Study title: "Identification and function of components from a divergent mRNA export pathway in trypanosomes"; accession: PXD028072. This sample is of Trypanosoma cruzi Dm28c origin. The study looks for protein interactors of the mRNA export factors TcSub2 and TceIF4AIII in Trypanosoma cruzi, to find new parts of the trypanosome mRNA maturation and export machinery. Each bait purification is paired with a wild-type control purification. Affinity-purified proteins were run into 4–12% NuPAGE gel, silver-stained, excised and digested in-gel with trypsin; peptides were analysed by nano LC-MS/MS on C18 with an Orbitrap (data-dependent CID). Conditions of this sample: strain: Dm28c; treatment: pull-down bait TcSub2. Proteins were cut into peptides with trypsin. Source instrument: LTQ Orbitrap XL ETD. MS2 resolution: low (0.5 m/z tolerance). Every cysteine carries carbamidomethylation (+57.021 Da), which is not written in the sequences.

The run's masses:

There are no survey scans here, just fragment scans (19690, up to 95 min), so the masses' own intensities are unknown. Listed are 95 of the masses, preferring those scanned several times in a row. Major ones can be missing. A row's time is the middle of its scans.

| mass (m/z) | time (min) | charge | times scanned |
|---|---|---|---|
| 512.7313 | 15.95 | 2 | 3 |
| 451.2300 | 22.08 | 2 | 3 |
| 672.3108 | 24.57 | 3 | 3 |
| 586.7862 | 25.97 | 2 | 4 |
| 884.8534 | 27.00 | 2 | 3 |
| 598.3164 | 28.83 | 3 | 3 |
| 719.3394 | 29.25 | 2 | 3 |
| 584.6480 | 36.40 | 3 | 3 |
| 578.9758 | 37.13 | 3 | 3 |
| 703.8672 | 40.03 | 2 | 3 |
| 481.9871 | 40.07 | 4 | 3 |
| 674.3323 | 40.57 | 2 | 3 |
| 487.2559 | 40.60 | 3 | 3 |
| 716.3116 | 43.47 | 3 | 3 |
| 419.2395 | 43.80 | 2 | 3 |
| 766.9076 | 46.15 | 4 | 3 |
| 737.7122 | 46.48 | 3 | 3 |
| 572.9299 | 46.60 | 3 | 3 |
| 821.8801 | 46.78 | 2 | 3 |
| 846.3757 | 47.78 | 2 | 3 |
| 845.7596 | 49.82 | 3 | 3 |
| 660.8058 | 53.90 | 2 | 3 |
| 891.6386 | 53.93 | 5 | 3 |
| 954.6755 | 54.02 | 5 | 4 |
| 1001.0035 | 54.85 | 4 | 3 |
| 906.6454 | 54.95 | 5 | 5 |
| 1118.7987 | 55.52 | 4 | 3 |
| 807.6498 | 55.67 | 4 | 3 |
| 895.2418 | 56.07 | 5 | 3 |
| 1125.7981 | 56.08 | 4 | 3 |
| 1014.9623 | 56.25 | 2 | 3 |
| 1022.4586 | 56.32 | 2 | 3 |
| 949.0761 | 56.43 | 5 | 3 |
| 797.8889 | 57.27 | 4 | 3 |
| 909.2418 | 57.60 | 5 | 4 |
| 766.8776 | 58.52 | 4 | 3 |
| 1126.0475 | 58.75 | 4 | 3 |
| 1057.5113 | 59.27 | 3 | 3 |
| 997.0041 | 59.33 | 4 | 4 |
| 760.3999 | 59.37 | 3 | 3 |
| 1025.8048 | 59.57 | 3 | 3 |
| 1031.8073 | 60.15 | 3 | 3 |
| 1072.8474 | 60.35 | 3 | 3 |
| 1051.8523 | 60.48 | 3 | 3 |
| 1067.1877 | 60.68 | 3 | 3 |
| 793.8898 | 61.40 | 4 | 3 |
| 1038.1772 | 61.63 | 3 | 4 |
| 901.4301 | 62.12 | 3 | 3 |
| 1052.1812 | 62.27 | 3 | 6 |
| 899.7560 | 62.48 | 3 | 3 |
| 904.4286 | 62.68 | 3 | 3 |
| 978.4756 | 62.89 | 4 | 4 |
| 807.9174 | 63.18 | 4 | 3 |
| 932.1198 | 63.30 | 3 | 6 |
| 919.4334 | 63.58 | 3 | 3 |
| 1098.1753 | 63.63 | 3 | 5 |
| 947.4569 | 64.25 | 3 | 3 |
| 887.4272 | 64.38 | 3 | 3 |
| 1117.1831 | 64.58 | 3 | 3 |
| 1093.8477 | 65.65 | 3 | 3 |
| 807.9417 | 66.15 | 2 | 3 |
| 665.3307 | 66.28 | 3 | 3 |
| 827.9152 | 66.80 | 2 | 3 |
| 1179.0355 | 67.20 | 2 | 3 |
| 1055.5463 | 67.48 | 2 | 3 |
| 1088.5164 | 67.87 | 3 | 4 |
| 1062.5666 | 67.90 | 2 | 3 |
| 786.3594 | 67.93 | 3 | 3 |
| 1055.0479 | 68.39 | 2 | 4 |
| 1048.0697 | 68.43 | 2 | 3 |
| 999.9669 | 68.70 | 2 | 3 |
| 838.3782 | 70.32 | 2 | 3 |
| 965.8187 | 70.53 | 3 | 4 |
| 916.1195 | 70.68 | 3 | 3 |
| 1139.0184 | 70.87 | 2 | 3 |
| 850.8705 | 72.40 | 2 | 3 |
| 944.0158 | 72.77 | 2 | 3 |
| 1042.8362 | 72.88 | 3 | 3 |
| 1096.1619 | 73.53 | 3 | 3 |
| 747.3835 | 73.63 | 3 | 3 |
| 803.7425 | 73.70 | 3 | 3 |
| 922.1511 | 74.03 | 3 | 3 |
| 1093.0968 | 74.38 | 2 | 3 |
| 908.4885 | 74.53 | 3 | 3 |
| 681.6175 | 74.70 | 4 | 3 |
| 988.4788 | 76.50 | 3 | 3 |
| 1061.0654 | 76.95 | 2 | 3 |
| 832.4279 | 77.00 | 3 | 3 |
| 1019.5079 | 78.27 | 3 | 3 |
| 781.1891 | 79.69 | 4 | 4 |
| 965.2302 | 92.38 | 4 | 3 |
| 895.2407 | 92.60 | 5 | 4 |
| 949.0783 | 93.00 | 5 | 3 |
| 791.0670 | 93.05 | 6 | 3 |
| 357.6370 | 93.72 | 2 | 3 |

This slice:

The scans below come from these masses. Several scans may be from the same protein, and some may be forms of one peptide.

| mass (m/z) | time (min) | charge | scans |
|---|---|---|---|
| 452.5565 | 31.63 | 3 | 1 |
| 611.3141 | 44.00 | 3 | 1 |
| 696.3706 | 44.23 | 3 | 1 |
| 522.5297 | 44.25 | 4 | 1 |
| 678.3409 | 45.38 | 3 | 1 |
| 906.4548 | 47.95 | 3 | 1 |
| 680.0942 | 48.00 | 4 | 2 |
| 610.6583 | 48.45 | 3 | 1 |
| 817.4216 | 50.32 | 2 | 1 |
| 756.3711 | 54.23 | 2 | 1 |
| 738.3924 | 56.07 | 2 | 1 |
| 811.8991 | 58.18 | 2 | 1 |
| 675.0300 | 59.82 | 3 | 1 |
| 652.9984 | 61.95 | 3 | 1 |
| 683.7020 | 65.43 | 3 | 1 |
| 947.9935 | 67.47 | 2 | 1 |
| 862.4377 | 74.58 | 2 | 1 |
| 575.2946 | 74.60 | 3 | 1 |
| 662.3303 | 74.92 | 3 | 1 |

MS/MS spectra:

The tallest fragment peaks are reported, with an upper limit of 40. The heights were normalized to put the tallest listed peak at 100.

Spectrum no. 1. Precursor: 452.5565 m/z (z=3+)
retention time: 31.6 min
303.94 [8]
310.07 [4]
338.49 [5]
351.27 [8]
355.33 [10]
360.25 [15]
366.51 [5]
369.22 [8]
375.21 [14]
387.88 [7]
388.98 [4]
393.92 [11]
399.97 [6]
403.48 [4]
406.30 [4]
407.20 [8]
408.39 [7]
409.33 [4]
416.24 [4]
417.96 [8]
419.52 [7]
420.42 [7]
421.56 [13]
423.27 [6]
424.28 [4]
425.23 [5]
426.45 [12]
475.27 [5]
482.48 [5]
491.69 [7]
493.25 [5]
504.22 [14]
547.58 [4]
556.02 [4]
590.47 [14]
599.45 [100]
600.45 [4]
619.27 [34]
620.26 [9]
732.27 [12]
Annotation: 375.21 y3+; 504.22 y4+; 619.27 y5+; 732.27 y6+; 423.27 y7++; 599.45 y10++; 369.22 b7++; 590.47 y10-H2O++; 493.25 b5-H2O+; 360.25 b7-H2O++; 620.26 y5+ iso1
Potential peptides:
1. GTSQHILDEAER, 0.99

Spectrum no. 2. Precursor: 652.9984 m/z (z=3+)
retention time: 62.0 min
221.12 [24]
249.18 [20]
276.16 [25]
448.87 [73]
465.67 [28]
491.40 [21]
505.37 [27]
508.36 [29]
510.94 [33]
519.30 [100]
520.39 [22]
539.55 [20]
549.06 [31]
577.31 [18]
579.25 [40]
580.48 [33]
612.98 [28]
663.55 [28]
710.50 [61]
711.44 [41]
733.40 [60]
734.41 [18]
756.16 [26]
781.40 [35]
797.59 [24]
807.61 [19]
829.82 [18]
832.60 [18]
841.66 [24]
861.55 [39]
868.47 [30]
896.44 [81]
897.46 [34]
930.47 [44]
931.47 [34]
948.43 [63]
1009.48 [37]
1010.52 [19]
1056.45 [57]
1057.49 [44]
Annotation: 276.16 y2+; 519.30 y4+; 733.40 y6+; 861.55 y7+; 948.43 y8+; 896.44 b8+; 448.87 b8++; 1009.48 b9+; 505.37 b9++; 549.06 b10++; 612.98 b11++; 663.55 b12++; 841.66 b15++; 832.60 b15-H2O++; 520.39 y4+ iso1; 734.41 y6+ iso1; 897.46 b8+ iso1; 1010.52 b9+ iso1
Potential peptides:
1. SIHDALCVISQTINETR, 0.99

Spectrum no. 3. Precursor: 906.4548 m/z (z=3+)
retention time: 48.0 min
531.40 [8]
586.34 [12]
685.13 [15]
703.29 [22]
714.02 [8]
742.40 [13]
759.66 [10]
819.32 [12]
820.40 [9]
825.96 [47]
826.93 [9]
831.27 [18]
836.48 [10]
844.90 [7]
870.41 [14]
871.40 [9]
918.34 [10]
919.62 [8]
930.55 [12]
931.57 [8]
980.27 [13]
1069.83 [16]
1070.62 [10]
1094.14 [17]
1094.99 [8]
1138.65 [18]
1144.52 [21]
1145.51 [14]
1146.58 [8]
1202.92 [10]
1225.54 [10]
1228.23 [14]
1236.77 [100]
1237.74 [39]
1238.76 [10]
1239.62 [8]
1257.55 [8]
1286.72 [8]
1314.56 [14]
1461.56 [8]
Annotation: 531.40 y5+; 703.29 y7+; 831.27 y8+; 930.55 y9+; 1144.52 y11+; 1257.55 y12+; 1314.56 y13+; 1461.56 y14+; 1069.83 y20++; 714.02 y20+++; 1138.65 y21++; 759.66 y21+++; 1202.92 y22++; 825.96 y23+++; 742.40 b6+; 870.41 b7+; 844.90 b15++; 1094.14 b20++; 1236.77 b23++; 871.40 b7+ iso1; 931.57 y9+ iso1; 1145.51 y11+ iso1
Potential peptides:
1. LQAEHYQGNNTFGIDVVKGDVADVK, 0.99

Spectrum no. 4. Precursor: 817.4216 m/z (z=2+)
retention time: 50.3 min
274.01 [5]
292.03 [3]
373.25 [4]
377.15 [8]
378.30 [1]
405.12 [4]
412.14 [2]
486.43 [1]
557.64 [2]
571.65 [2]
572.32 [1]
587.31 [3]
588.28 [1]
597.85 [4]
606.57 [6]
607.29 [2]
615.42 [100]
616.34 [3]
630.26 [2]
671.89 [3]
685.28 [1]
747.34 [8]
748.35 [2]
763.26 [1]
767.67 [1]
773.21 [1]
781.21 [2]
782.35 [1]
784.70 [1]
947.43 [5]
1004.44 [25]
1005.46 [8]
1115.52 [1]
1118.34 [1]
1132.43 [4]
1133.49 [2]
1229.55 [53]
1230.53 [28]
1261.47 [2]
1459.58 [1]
Annotation: 373.25 y3+; 587.31 y5+; 747.34 y6+; 947.43 y8+; 1004.44 y9+; 1132.43 y10+; 1229.55 y11+; 615.42 y11++; 671.89 y12++; 292.03 b3+; 405.12 b4+; 630.26 b6+; 1261.47 b12+; 377.15 a4+; 588.28 y5+ iso1; 748.35 y6+ iso1; 1005.46 y9+ iso1; 1133.49 y10+ iso1; 1230.53 y11+ iso1
Potential peptides:
1. FSGLPQGEACTIVVR, 0.99

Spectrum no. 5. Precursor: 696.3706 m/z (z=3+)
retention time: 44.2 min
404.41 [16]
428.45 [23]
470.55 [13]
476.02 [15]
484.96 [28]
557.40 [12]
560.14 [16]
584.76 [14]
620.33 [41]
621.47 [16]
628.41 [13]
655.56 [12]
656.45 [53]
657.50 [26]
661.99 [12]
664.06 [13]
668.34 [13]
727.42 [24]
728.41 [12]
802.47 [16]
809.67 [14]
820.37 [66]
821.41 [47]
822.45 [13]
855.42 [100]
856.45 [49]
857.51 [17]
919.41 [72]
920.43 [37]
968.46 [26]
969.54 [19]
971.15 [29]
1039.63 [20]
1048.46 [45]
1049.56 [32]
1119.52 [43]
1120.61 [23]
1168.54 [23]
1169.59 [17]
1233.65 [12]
Annotation: 620.33 y5+; 820.37 y7+; 919.41 y8+; 1048.46 y9+; 1119.52 y10+; 560.14 y10++; 809.67 y15++; 557.40 b5+; 656.45 b6+; 727.42 b7+; 855.42 b8+; 428.45 b8++; 968.46 b9+; 484.96 b9++; 1039.63 b10+; 1168.54 b11+; 584.76 b11++; 971.15 b18++; 621.47 y5+ iso1; 657.50 b6+ iso1; 728.41 b7+ iso1; 856.45 b8+ iso1; 920.43 y8+ iso1; 969.54 b9+ iso1; 1049.56 y9+ iso1; 1120.61 y10+ iso1; 1169.59 b11+ iso1
Potential peptides:
1. VRVDSVAQLAEVEASEKEK, 0.99

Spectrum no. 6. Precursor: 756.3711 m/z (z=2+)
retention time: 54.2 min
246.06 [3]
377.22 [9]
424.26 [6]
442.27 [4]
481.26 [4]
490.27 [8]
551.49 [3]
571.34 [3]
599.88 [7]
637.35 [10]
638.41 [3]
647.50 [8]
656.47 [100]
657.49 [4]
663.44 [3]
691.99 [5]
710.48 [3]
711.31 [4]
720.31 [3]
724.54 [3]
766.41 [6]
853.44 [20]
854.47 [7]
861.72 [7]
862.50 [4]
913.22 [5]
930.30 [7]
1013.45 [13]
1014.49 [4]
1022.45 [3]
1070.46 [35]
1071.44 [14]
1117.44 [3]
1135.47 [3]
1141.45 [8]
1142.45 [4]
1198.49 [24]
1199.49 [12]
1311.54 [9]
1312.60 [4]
Annotation: 246.06 y2+; 377.22 y3+; 490.27 y4+; 637.35 y5+; 766.41 y6+; 853.44 y7+; 1013.45 y8+; 1070.46 y9+; 1141.45 y10+; 571.34 y10++; 1198.49 y11+; 599.88 y11++; 1311.54 y12+; 656.47 y12++; 442.27 b5+; 1022.45 b10+; 1135.47 b11+; 424.26 b5-H2O+; 481.26 b6-H2O+; 1117.44 b11-H2O+; 638.41 y5+ iso1; 854.47 y7+ iso1; 1014.49 y8+ iso1; 1071.44 y9+ iso1; 1142.45 y10+ iso1; 1199.49 y11+ iso1; 1312.60 y12+ iso1
Potential peptides:
1. TVLGAGCSEFLMAR, 0.99

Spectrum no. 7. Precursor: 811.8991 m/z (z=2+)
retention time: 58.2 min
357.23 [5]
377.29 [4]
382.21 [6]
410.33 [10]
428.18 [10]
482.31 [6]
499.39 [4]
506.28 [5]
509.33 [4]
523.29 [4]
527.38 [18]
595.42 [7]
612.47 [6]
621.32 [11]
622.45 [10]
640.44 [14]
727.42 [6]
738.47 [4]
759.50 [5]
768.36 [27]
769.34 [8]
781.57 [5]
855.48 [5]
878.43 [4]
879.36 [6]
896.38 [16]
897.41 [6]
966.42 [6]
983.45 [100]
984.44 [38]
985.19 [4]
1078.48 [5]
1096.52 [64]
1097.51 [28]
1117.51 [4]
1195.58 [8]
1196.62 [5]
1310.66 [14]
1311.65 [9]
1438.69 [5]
Annotation: 377.29 y3+; 506.28 y4+; 621.32 y5+; 768.36 y6+; 896.38 y7+; 983.45 y8+; 1096.52 y9+; 1195.58 y10+; 1310.66 y11+; 1438.69 y13+; 428.18 b5+; 527.38 b6+; 640.44 b7+; 727.42 b8+; 855.48 b9+; 1117.51 b11+; 878.43 y7-H2O+; 879.36 y7-NH3+; 966.42 y8-NH3+; 1078.48 y9-H2O+; 410.33 b5-H2O+; 509.33 b6-H2O+; 499.39 a6+; 612.47 a7+; 769.34 y6+ iso1; 897.41 y7+ iso1; 984.44 y8+ iso1; 1097.51 y9+ iso1; 1196.62 y10+ iso1; 1311.65 y11+ iso1
Potential peptides:
1. ALGADVLSQFDETEK, 0.99

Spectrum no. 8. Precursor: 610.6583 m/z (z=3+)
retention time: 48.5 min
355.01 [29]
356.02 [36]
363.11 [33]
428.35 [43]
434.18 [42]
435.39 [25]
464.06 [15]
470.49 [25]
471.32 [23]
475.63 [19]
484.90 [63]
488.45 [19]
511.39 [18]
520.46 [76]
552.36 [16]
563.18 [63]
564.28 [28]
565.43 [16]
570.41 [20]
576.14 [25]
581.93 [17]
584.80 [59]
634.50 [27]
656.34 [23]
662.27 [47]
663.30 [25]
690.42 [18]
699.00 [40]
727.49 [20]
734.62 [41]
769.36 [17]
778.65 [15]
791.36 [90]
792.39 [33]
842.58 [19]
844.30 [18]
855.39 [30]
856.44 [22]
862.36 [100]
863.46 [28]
Relative to scan 5, this peptide measures about 257.14 Da lighter. Shared peaks include scan 5's b6+, b7+, b8+, b8++, b9++ and b11++. Shifted by that mass, divided by the ion's charge: scan 5's b18++ to 842.58 (b16++ here), y5+ to 363.11 (y3+ here), y7+ to 563.18 (y5+ here), y8+ to 662.27 (y6+ here), y9+ to 791.36 (y7+ here).
Annotation: 363.11 y3+; 434.18 y4+; 563.18 y5+; 662.27 y6+; 791.36 y7+; 862.36 y8+; 488.45 y9++; 552.36 y10++; 656.34 b6+; 727.49 b7+; 855.39 b8+; 428.35 b8++; 484.90 b9++; 520.46 b10++; 584.80 b11++; 634.50 b12++; 699.00 b13++; 734.62 b14++; 842.58 b16++; 844.30 y8-H2O+; 511.39 b10-H2O++; 564.28 y5+ iso1; 663.30 y6+ iso1; 792.39 y7+ iso1; 863.46 y8+ iso1
Potential peptides:
1. VRVDSVAQLAEVEASEK, 0.99

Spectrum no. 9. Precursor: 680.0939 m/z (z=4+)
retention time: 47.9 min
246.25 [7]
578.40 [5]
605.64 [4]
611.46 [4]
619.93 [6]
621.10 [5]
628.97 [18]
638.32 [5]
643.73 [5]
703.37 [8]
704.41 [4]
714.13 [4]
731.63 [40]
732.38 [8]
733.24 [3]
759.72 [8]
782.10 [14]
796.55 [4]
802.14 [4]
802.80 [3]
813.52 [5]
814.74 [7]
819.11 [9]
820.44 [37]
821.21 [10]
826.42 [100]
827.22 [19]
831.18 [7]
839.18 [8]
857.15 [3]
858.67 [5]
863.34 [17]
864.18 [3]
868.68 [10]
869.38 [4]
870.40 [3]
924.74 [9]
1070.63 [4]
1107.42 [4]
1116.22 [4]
Same neutral mass as scan 3, in a different charge state and at about the same time. Recurring here: that scan's y7+, y21+++ and y23+++.
Annotation: 246.25 y2+; 703.37 y7+; 731.63 y14++; 782.10 y15++; 839.18 y16++; 924.74 y18++; 759.72 y21+++; 826.42 y23+++; 578.40 b10++; 628.97 b11++; 813.52 y8-H2O+; 819.11 b23-H2O+++ or b23-NH3+++; 820.44 y23-H2O+++ or y23-NH3+++; 704.41 y7+ iso1
Potential peptides:
1. LQAEHYQGNNTFGIDVVKGDVADVK, 0.99

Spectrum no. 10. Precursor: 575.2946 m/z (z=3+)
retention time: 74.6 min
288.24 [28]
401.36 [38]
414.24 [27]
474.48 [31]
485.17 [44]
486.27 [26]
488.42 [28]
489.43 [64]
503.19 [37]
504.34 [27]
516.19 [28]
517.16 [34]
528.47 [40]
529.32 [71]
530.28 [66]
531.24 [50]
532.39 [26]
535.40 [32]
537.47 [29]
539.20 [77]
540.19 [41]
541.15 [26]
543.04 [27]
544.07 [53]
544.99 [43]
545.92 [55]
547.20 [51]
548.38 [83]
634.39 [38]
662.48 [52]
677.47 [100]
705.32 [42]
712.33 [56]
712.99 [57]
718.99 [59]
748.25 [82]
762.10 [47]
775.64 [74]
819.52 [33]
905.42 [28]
Annotation: 288.24 y2+; 401.36 y3+; 548.38 y4+; 677.47 y5+; 819.52 y7+; 545.92 y10++; 712.33 y13++; 762.10 y14++; 414.24 b4+; 634.39 b6+; 705.32 b7+; 905.42 b9+; 662.48 b13++; 718.99 b14++; 775.64 b15++
Potential peptides:
1. NSVLGYAAEAAEM(+15.99)ILR, 0.99

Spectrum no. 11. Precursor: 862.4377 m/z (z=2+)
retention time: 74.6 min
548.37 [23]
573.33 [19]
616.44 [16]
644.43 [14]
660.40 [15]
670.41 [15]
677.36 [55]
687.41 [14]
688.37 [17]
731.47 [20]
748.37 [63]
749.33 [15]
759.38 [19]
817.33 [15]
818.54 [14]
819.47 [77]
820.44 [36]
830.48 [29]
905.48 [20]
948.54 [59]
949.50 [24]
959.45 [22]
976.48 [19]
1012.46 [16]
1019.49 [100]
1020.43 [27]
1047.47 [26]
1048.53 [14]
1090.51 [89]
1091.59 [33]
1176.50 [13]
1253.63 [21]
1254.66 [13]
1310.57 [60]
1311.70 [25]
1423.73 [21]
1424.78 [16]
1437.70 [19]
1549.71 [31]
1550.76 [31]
The same neutral mass as scan 10, at another charge and at about the same time. Shared peaks include that scan's b9+, y4+, y5+ and y7+.
Annotation: 548.37 y4+; 677.36 y5+; 748.37 y6+; 819.47 y7+; 948.54 y8+; 1019.49 y9+; 1090.51 y10+; 1253.63 y11+; 1310.57 y12+; 1423.73 y13+; 905.48 b9+; 976.48 b10+; 1047.47 b11+; 1176.50 b12+; 1549.71 b15+; 660.40 y5-NH3+; 731.47 y6-NH3+; 616.44 b6-H2O+; 687.41 b7-H2O+; 688.37 b7-NH3+; 759.38 b8-NH3+; 959.45 b10-NH3+; 749.33 y6+ iso1; 820.44 y7+ iso1; 949.50 y8+ iso1; 1020.43 y9+ iso1; 1048.53 b11+ iso1; 1091.59 y10+ iso1; 1254.66 y11+ iso1; 1311.70 y12+ iso1; 1424.78 y13+ iso1; 1550.76 b15+ iso1
Potential peptides:
1. NSVLGYAAEAAEM(+15.99)ILR, 0.99

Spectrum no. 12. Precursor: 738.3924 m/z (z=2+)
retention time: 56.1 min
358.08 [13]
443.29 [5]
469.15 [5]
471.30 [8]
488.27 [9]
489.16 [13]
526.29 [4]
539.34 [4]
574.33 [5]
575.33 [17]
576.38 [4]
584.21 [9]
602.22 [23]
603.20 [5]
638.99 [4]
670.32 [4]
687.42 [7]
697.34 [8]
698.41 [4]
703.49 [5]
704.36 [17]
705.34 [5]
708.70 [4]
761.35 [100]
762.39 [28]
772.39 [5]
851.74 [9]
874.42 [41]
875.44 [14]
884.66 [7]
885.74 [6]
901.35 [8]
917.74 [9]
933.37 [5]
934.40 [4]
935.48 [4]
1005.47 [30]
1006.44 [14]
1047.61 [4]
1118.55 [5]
Annotation: 488.27 y4+; 575.33 y5+; 704.36 y6+; 761.35 y7+; 874.42 y8+; 1005.47 y9+; 1118.55 y10+; 358.08 b3+; 602.22 b5+; 772.39 b7+; 901.35 b8+; 584.21 b5-H2O+; 697.34 b6-H2O+; 443.29 a4+; 574.33 a5+; 471.30 b4+ or y4-NH3+; 576.38 y5+ iso1; 603.20 b5+ iso1; 698.41 b6-H2O+ iso1; 705.34 y6+ iso1; 762.39 y7+ iso1; 875.44 y8+ iso1; 1006.44 y9+ iso1
Potential peptides:
1. IDEIMIGESTVIR, 0.99

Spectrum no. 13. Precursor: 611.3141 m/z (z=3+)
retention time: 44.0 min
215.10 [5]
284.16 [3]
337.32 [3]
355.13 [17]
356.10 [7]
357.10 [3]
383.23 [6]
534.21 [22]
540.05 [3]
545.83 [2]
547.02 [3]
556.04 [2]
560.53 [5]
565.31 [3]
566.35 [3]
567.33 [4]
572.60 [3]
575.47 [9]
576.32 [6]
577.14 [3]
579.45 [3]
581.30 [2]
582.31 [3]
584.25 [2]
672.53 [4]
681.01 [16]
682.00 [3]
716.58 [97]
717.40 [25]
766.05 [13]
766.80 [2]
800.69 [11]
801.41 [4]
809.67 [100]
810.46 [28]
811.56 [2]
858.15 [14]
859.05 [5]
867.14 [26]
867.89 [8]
Annotation: 560.53 y10++; 681.01 y12++; 716.58 y13++; 766.05 y14++; 809.67 y15++; 867.14 y16++; 215.10 b2+; 800.69 y15-H2O++; 534.21 y15-H2O+++; 858.15 y16-H2O++; 284.16 b3-H2O+; 383.23 b4-H2O+; 582.31 b6-H2O+
Potential peptides:
1. VDSVAQLAEVEASEKEK, 0.90

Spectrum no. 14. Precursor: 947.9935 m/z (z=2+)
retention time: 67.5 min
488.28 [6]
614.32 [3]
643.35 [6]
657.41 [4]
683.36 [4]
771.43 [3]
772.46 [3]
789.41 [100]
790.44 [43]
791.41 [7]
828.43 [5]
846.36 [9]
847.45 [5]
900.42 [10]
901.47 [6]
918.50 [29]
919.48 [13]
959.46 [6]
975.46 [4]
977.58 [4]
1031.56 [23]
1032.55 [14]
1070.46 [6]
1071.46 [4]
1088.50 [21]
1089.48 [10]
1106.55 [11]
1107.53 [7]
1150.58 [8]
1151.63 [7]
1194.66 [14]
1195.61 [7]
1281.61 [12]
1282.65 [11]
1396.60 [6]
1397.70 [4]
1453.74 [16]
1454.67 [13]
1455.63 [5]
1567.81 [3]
Annotation: 488.28 y4+; 789.41 y7+; 918.50 y8+; 1031.56 y9+; 1194.66 y10+; 1281.61 y11+; 1396.60 y12+; 1453.74 y13+; 614.32 b7+; 977.58 b10+; 1106.55 b11+; 771.43 y7-H2O+; 900.42 y8-H2O+; 683.36 b8-H2O+; 846.36 b9-H2O+; 959.46 b10-H2O+; 1088.50 b11-H2O+; 790.44 y7+ iso1; 847.45 b9-H2O+ iso1; 919.48 y8+ iso1; 1032.55 y9+ iso1; 1089.48 b11-H2O+ iso1; 1107.53 b11+ iso1; 1195.61 y10+ iso1; 1282.65 y11+ iso1; 1397.70 y12+ iso1; 1454.67 y13+ iso1
Potential peptides:
1. LGGTLGDSYLEPGFLLDK, 0.90

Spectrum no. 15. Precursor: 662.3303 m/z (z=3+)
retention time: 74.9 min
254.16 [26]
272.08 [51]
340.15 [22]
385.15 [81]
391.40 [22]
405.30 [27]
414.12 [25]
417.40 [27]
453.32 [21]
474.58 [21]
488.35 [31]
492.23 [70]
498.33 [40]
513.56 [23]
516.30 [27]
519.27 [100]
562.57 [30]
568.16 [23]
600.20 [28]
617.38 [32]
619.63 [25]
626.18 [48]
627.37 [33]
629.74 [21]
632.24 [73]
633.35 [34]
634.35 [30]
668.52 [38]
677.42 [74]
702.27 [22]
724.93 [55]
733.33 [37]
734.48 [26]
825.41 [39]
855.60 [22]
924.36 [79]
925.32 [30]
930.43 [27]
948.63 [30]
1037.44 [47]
Annotation: 405.30 y3+; 632.24 y5+; 733.33 y6+; 474.58 y8++; 825.41 b7+; 924.36 b8+; 1037.44 b9+; 562.57 b10++; 677.42 b12++; 855.60 b15++; 930.43 y8-H2O+; 724.93 b13-H2O++; 519.27 y4+ or b9++; 633.35 y5+ iso1; 925.32 b8+ iso1
Potential peptides:
1. (+27.99)-SIHDALCVISQTINETR, 0.40
2. S(+27.99)IHDALCVISQTINETR, 0.35

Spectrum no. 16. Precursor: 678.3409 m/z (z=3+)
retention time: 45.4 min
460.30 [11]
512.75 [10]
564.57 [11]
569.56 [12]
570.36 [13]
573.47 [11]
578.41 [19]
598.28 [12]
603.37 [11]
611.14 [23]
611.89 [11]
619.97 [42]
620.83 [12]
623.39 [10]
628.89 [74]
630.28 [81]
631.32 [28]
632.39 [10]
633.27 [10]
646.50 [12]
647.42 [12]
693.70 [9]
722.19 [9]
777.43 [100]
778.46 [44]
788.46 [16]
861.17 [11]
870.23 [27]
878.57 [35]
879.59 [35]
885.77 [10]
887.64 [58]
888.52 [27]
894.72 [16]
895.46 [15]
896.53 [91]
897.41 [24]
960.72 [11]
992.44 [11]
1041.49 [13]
Compared with scan 3, this peptide measures about 684.34 Da lighter. Shared peaks include that scan's b7+. Moved by the same mass, divided by the ion's charge: scan 3's b23++ to 894.72 (b16++ here), y11+ to 460.30 (y4+ here), y13+ to 630.28 (y6+ here), y14+ to 777.43 (y7+ here), y22++ to 861.17 (y15++ here).
Annotation: 460.30 y4+; 630.28 y6+; 777.43 y7+; 878.57 y8+; 992.44 y9+; 646.50 y12++; 861.17 y15++; 896.53 y16++; 598.28 y16+++; 960.72 y17++; 870.23 b7+; 1041.49 b9+; 578.41 b10++; 628.89 b11++; 894.72 b16++; 619.97 b11-H2O++; 573.47 y5+ or y11-H2O++; 631.32 y6+ iso1; 778.46 y7+ iso1
Potential peptides:
1. LQAEHYQGNNTFGIDVVK, 0.99

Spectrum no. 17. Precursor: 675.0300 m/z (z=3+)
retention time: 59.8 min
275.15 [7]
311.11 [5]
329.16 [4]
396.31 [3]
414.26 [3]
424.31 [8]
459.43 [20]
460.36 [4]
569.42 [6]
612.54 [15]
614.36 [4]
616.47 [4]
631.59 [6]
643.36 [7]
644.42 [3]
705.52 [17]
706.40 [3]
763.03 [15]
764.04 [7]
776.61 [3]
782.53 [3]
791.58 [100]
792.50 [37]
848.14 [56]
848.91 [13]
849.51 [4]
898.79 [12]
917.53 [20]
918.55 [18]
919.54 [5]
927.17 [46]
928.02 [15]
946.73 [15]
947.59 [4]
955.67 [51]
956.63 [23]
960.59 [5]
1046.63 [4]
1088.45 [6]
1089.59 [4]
Against scan 14, the neutral mass is about 128.10 Da heavier. Recurring here: that scan's b7+. Shifted by that mass: scan 14's y4+ to 616.47 (y5+ here), y7+ to 917.53 (y8+ here), y8+ to 1046.63 (y9+ here).
Annotation: 275.15 y2+; 616.47 y5+; 917.53 y8+; 459.43 y8++; 1046.63 y9+; 705.52 y12++; 763.03 y13++; 791.58 y14++; 848.14 y15++; 898.79 y16++; 927.17 y17++; 955.67 y18++; 329.16 b4+; 614.36 b7+; 782.53 y14-H2O++; 612.54 y17-H2O+++; 946.73 y18-H2O++; 311.11 b4-H2O+; 1088.45 b11-H2O+; 414.26 a5+; 1089.59 b11-H2O+ iso1
Potential peptides:
1. LGGTLGDSYLEPGFLLDKK, 0.99

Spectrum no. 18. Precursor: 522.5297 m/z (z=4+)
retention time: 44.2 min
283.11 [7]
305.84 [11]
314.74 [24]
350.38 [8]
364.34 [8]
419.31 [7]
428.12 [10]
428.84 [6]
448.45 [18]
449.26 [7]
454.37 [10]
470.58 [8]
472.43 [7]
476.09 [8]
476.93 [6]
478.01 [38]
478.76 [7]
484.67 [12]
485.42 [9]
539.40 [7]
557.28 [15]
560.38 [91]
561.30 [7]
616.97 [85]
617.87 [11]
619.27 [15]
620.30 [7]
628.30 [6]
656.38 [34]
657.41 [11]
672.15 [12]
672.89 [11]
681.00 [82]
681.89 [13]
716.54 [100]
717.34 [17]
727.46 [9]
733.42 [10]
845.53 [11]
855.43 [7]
The same neutral mass as scan 5, at another charge and at about the same time. Recurring here: that scan's b5+, b6+, b7+, b8+, b9++ and y10++.
Annotation: 350.38 y9+++; 560.38 y10++; 616.97 y11++; 681.00 y12++; 454.37 y12+++; 716.54 y13++; 478.01 y13+++; 557.28 b5+; 656.38 b6+; 727.46 b7+; 364.34 b7++; 855.43 b8+; 484.67 b9++; 539.40 b5-H2O+; 628.30 a6+; 657.41 b6+ iso1
Potential peptides:
1. VRVDSVAQLAEVEASEKEK, 0.90

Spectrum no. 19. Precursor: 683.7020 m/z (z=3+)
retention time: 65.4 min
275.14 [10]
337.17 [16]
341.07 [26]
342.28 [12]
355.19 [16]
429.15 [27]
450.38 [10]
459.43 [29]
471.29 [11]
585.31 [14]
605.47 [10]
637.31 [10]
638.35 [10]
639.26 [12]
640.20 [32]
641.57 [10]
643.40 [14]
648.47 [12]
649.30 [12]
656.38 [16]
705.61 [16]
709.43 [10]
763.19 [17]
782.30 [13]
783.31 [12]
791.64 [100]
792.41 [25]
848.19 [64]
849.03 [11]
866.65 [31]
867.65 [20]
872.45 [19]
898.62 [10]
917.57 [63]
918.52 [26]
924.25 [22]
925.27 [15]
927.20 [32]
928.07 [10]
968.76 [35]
Annotation: 275.14 y2+; 917.57 y8+; 459.43 y8++; 705.61 y12++; 791.64 y14++; 848.19 y15++; 898.62 y16++; 927.20 y17++; 355.19 b4+; 640.20 b7+; 337.17 b4-H2O+; 763.19 y13++ or y6+; 918.52 y8+ iso1
Potential peptides:
1. (+26.02)-LGGTLGDSYLEPGFLLDKK, 0.35

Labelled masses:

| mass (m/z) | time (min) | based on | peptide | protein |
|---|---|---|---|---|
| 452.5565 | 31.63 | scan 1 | GTSQHILDEAER | CCT-beta (A0A2V2UJF4) |
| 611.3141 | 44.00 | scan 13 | VDSVAQLAEVEASEKEK | CCT-beta (A0A2V2UJF4) |
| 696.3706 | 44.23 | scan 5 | VRVDSVAQLAEVEASEKEK | CCT-beta (A0A2V2UJF4) |
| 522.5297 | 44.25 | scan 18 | VRVDSVAQLAEVEASEKEK | CCT-beta (A0A2V2UJF4) |
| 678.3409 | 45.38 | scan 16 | LQAEHYQGNNTFGIDVVK | CCT-beta (A0A2V2UJF4) |
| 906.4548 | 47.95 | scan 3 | LQAEHYQGNNTFGIDVVKGDVADVK | CCT-beta (A0A2V2UJF4) |
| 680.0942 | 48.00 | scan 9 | LQAEHYQGNNTFGIDVVKGDVADVK | CCT-beta (A0A2V2UJF4) |
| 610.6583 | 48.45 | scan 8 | VRVDSVAQLAEVEASEK | CCT-beta (A0A2V2UJF4) |
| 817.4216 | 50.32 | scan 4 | FSGLPQGEACTIVVR | CCT-beta (A0A2V2UJF4) |
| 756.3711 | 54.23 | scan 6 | TVLGAGCSEFLMAR | CCT-beta (A0A2V2UJF4) |
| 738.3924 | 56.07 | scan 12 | IDEIMIGESTVIR | CCT-beta (A0A2V2UJF4) |
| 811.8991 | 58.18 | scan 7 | ALGADVLSQFDETEK | CCT-beta (A0A2V2UJF4) |
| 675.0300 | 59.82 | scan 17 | LGGTLGDSYLEPGFLLDKK | CCT-beta (A0A2V2UJF4) |
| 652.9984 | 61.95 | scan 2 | SIHDALCVISQTINETR | CCT-beta (A0A2V2UJF4) |
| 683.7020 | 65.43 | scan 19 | (+26.02)-LGGTLGDSYLEPGFLLDKK (only a guess) | CCT-beta (A0A2V2UJF4), if the peptide is right |
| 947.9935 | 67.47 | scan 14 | LGGTLGDSYLEPGFLLDK | CCT-beta (A0A2V2UJF4) |
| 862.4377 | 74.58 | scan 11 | NSVLGYAAEAAEM(+15.99)ILR | CCT-beta (A0A2V2UJF4) |
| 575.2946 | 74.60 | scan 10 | NSVLGYAAEAAEM(+15.99)ILR | CCT-beta (A0A2V2UJF4) |
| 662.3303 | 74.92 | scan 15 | (+27.99)-SIHDALCVISQTINETR (only a guess) | CCT-beta (A0A2V2UJF4), if the peptide is right |

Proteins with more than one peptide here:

- Scans 1, 2, 3, 4, 5, 6, 7, 8, 9, 10, 11, 12, 13, 14, 16, 17 and 18: 14 peptides of CCT-beta (C4B63_252g22, A0A2V2UJF4). These scans cover residues 204-222, 255-273, 325-339, 348-418, 464-488 and 500-515 of its 529 residues. Scans 15 and 19 may belong here too.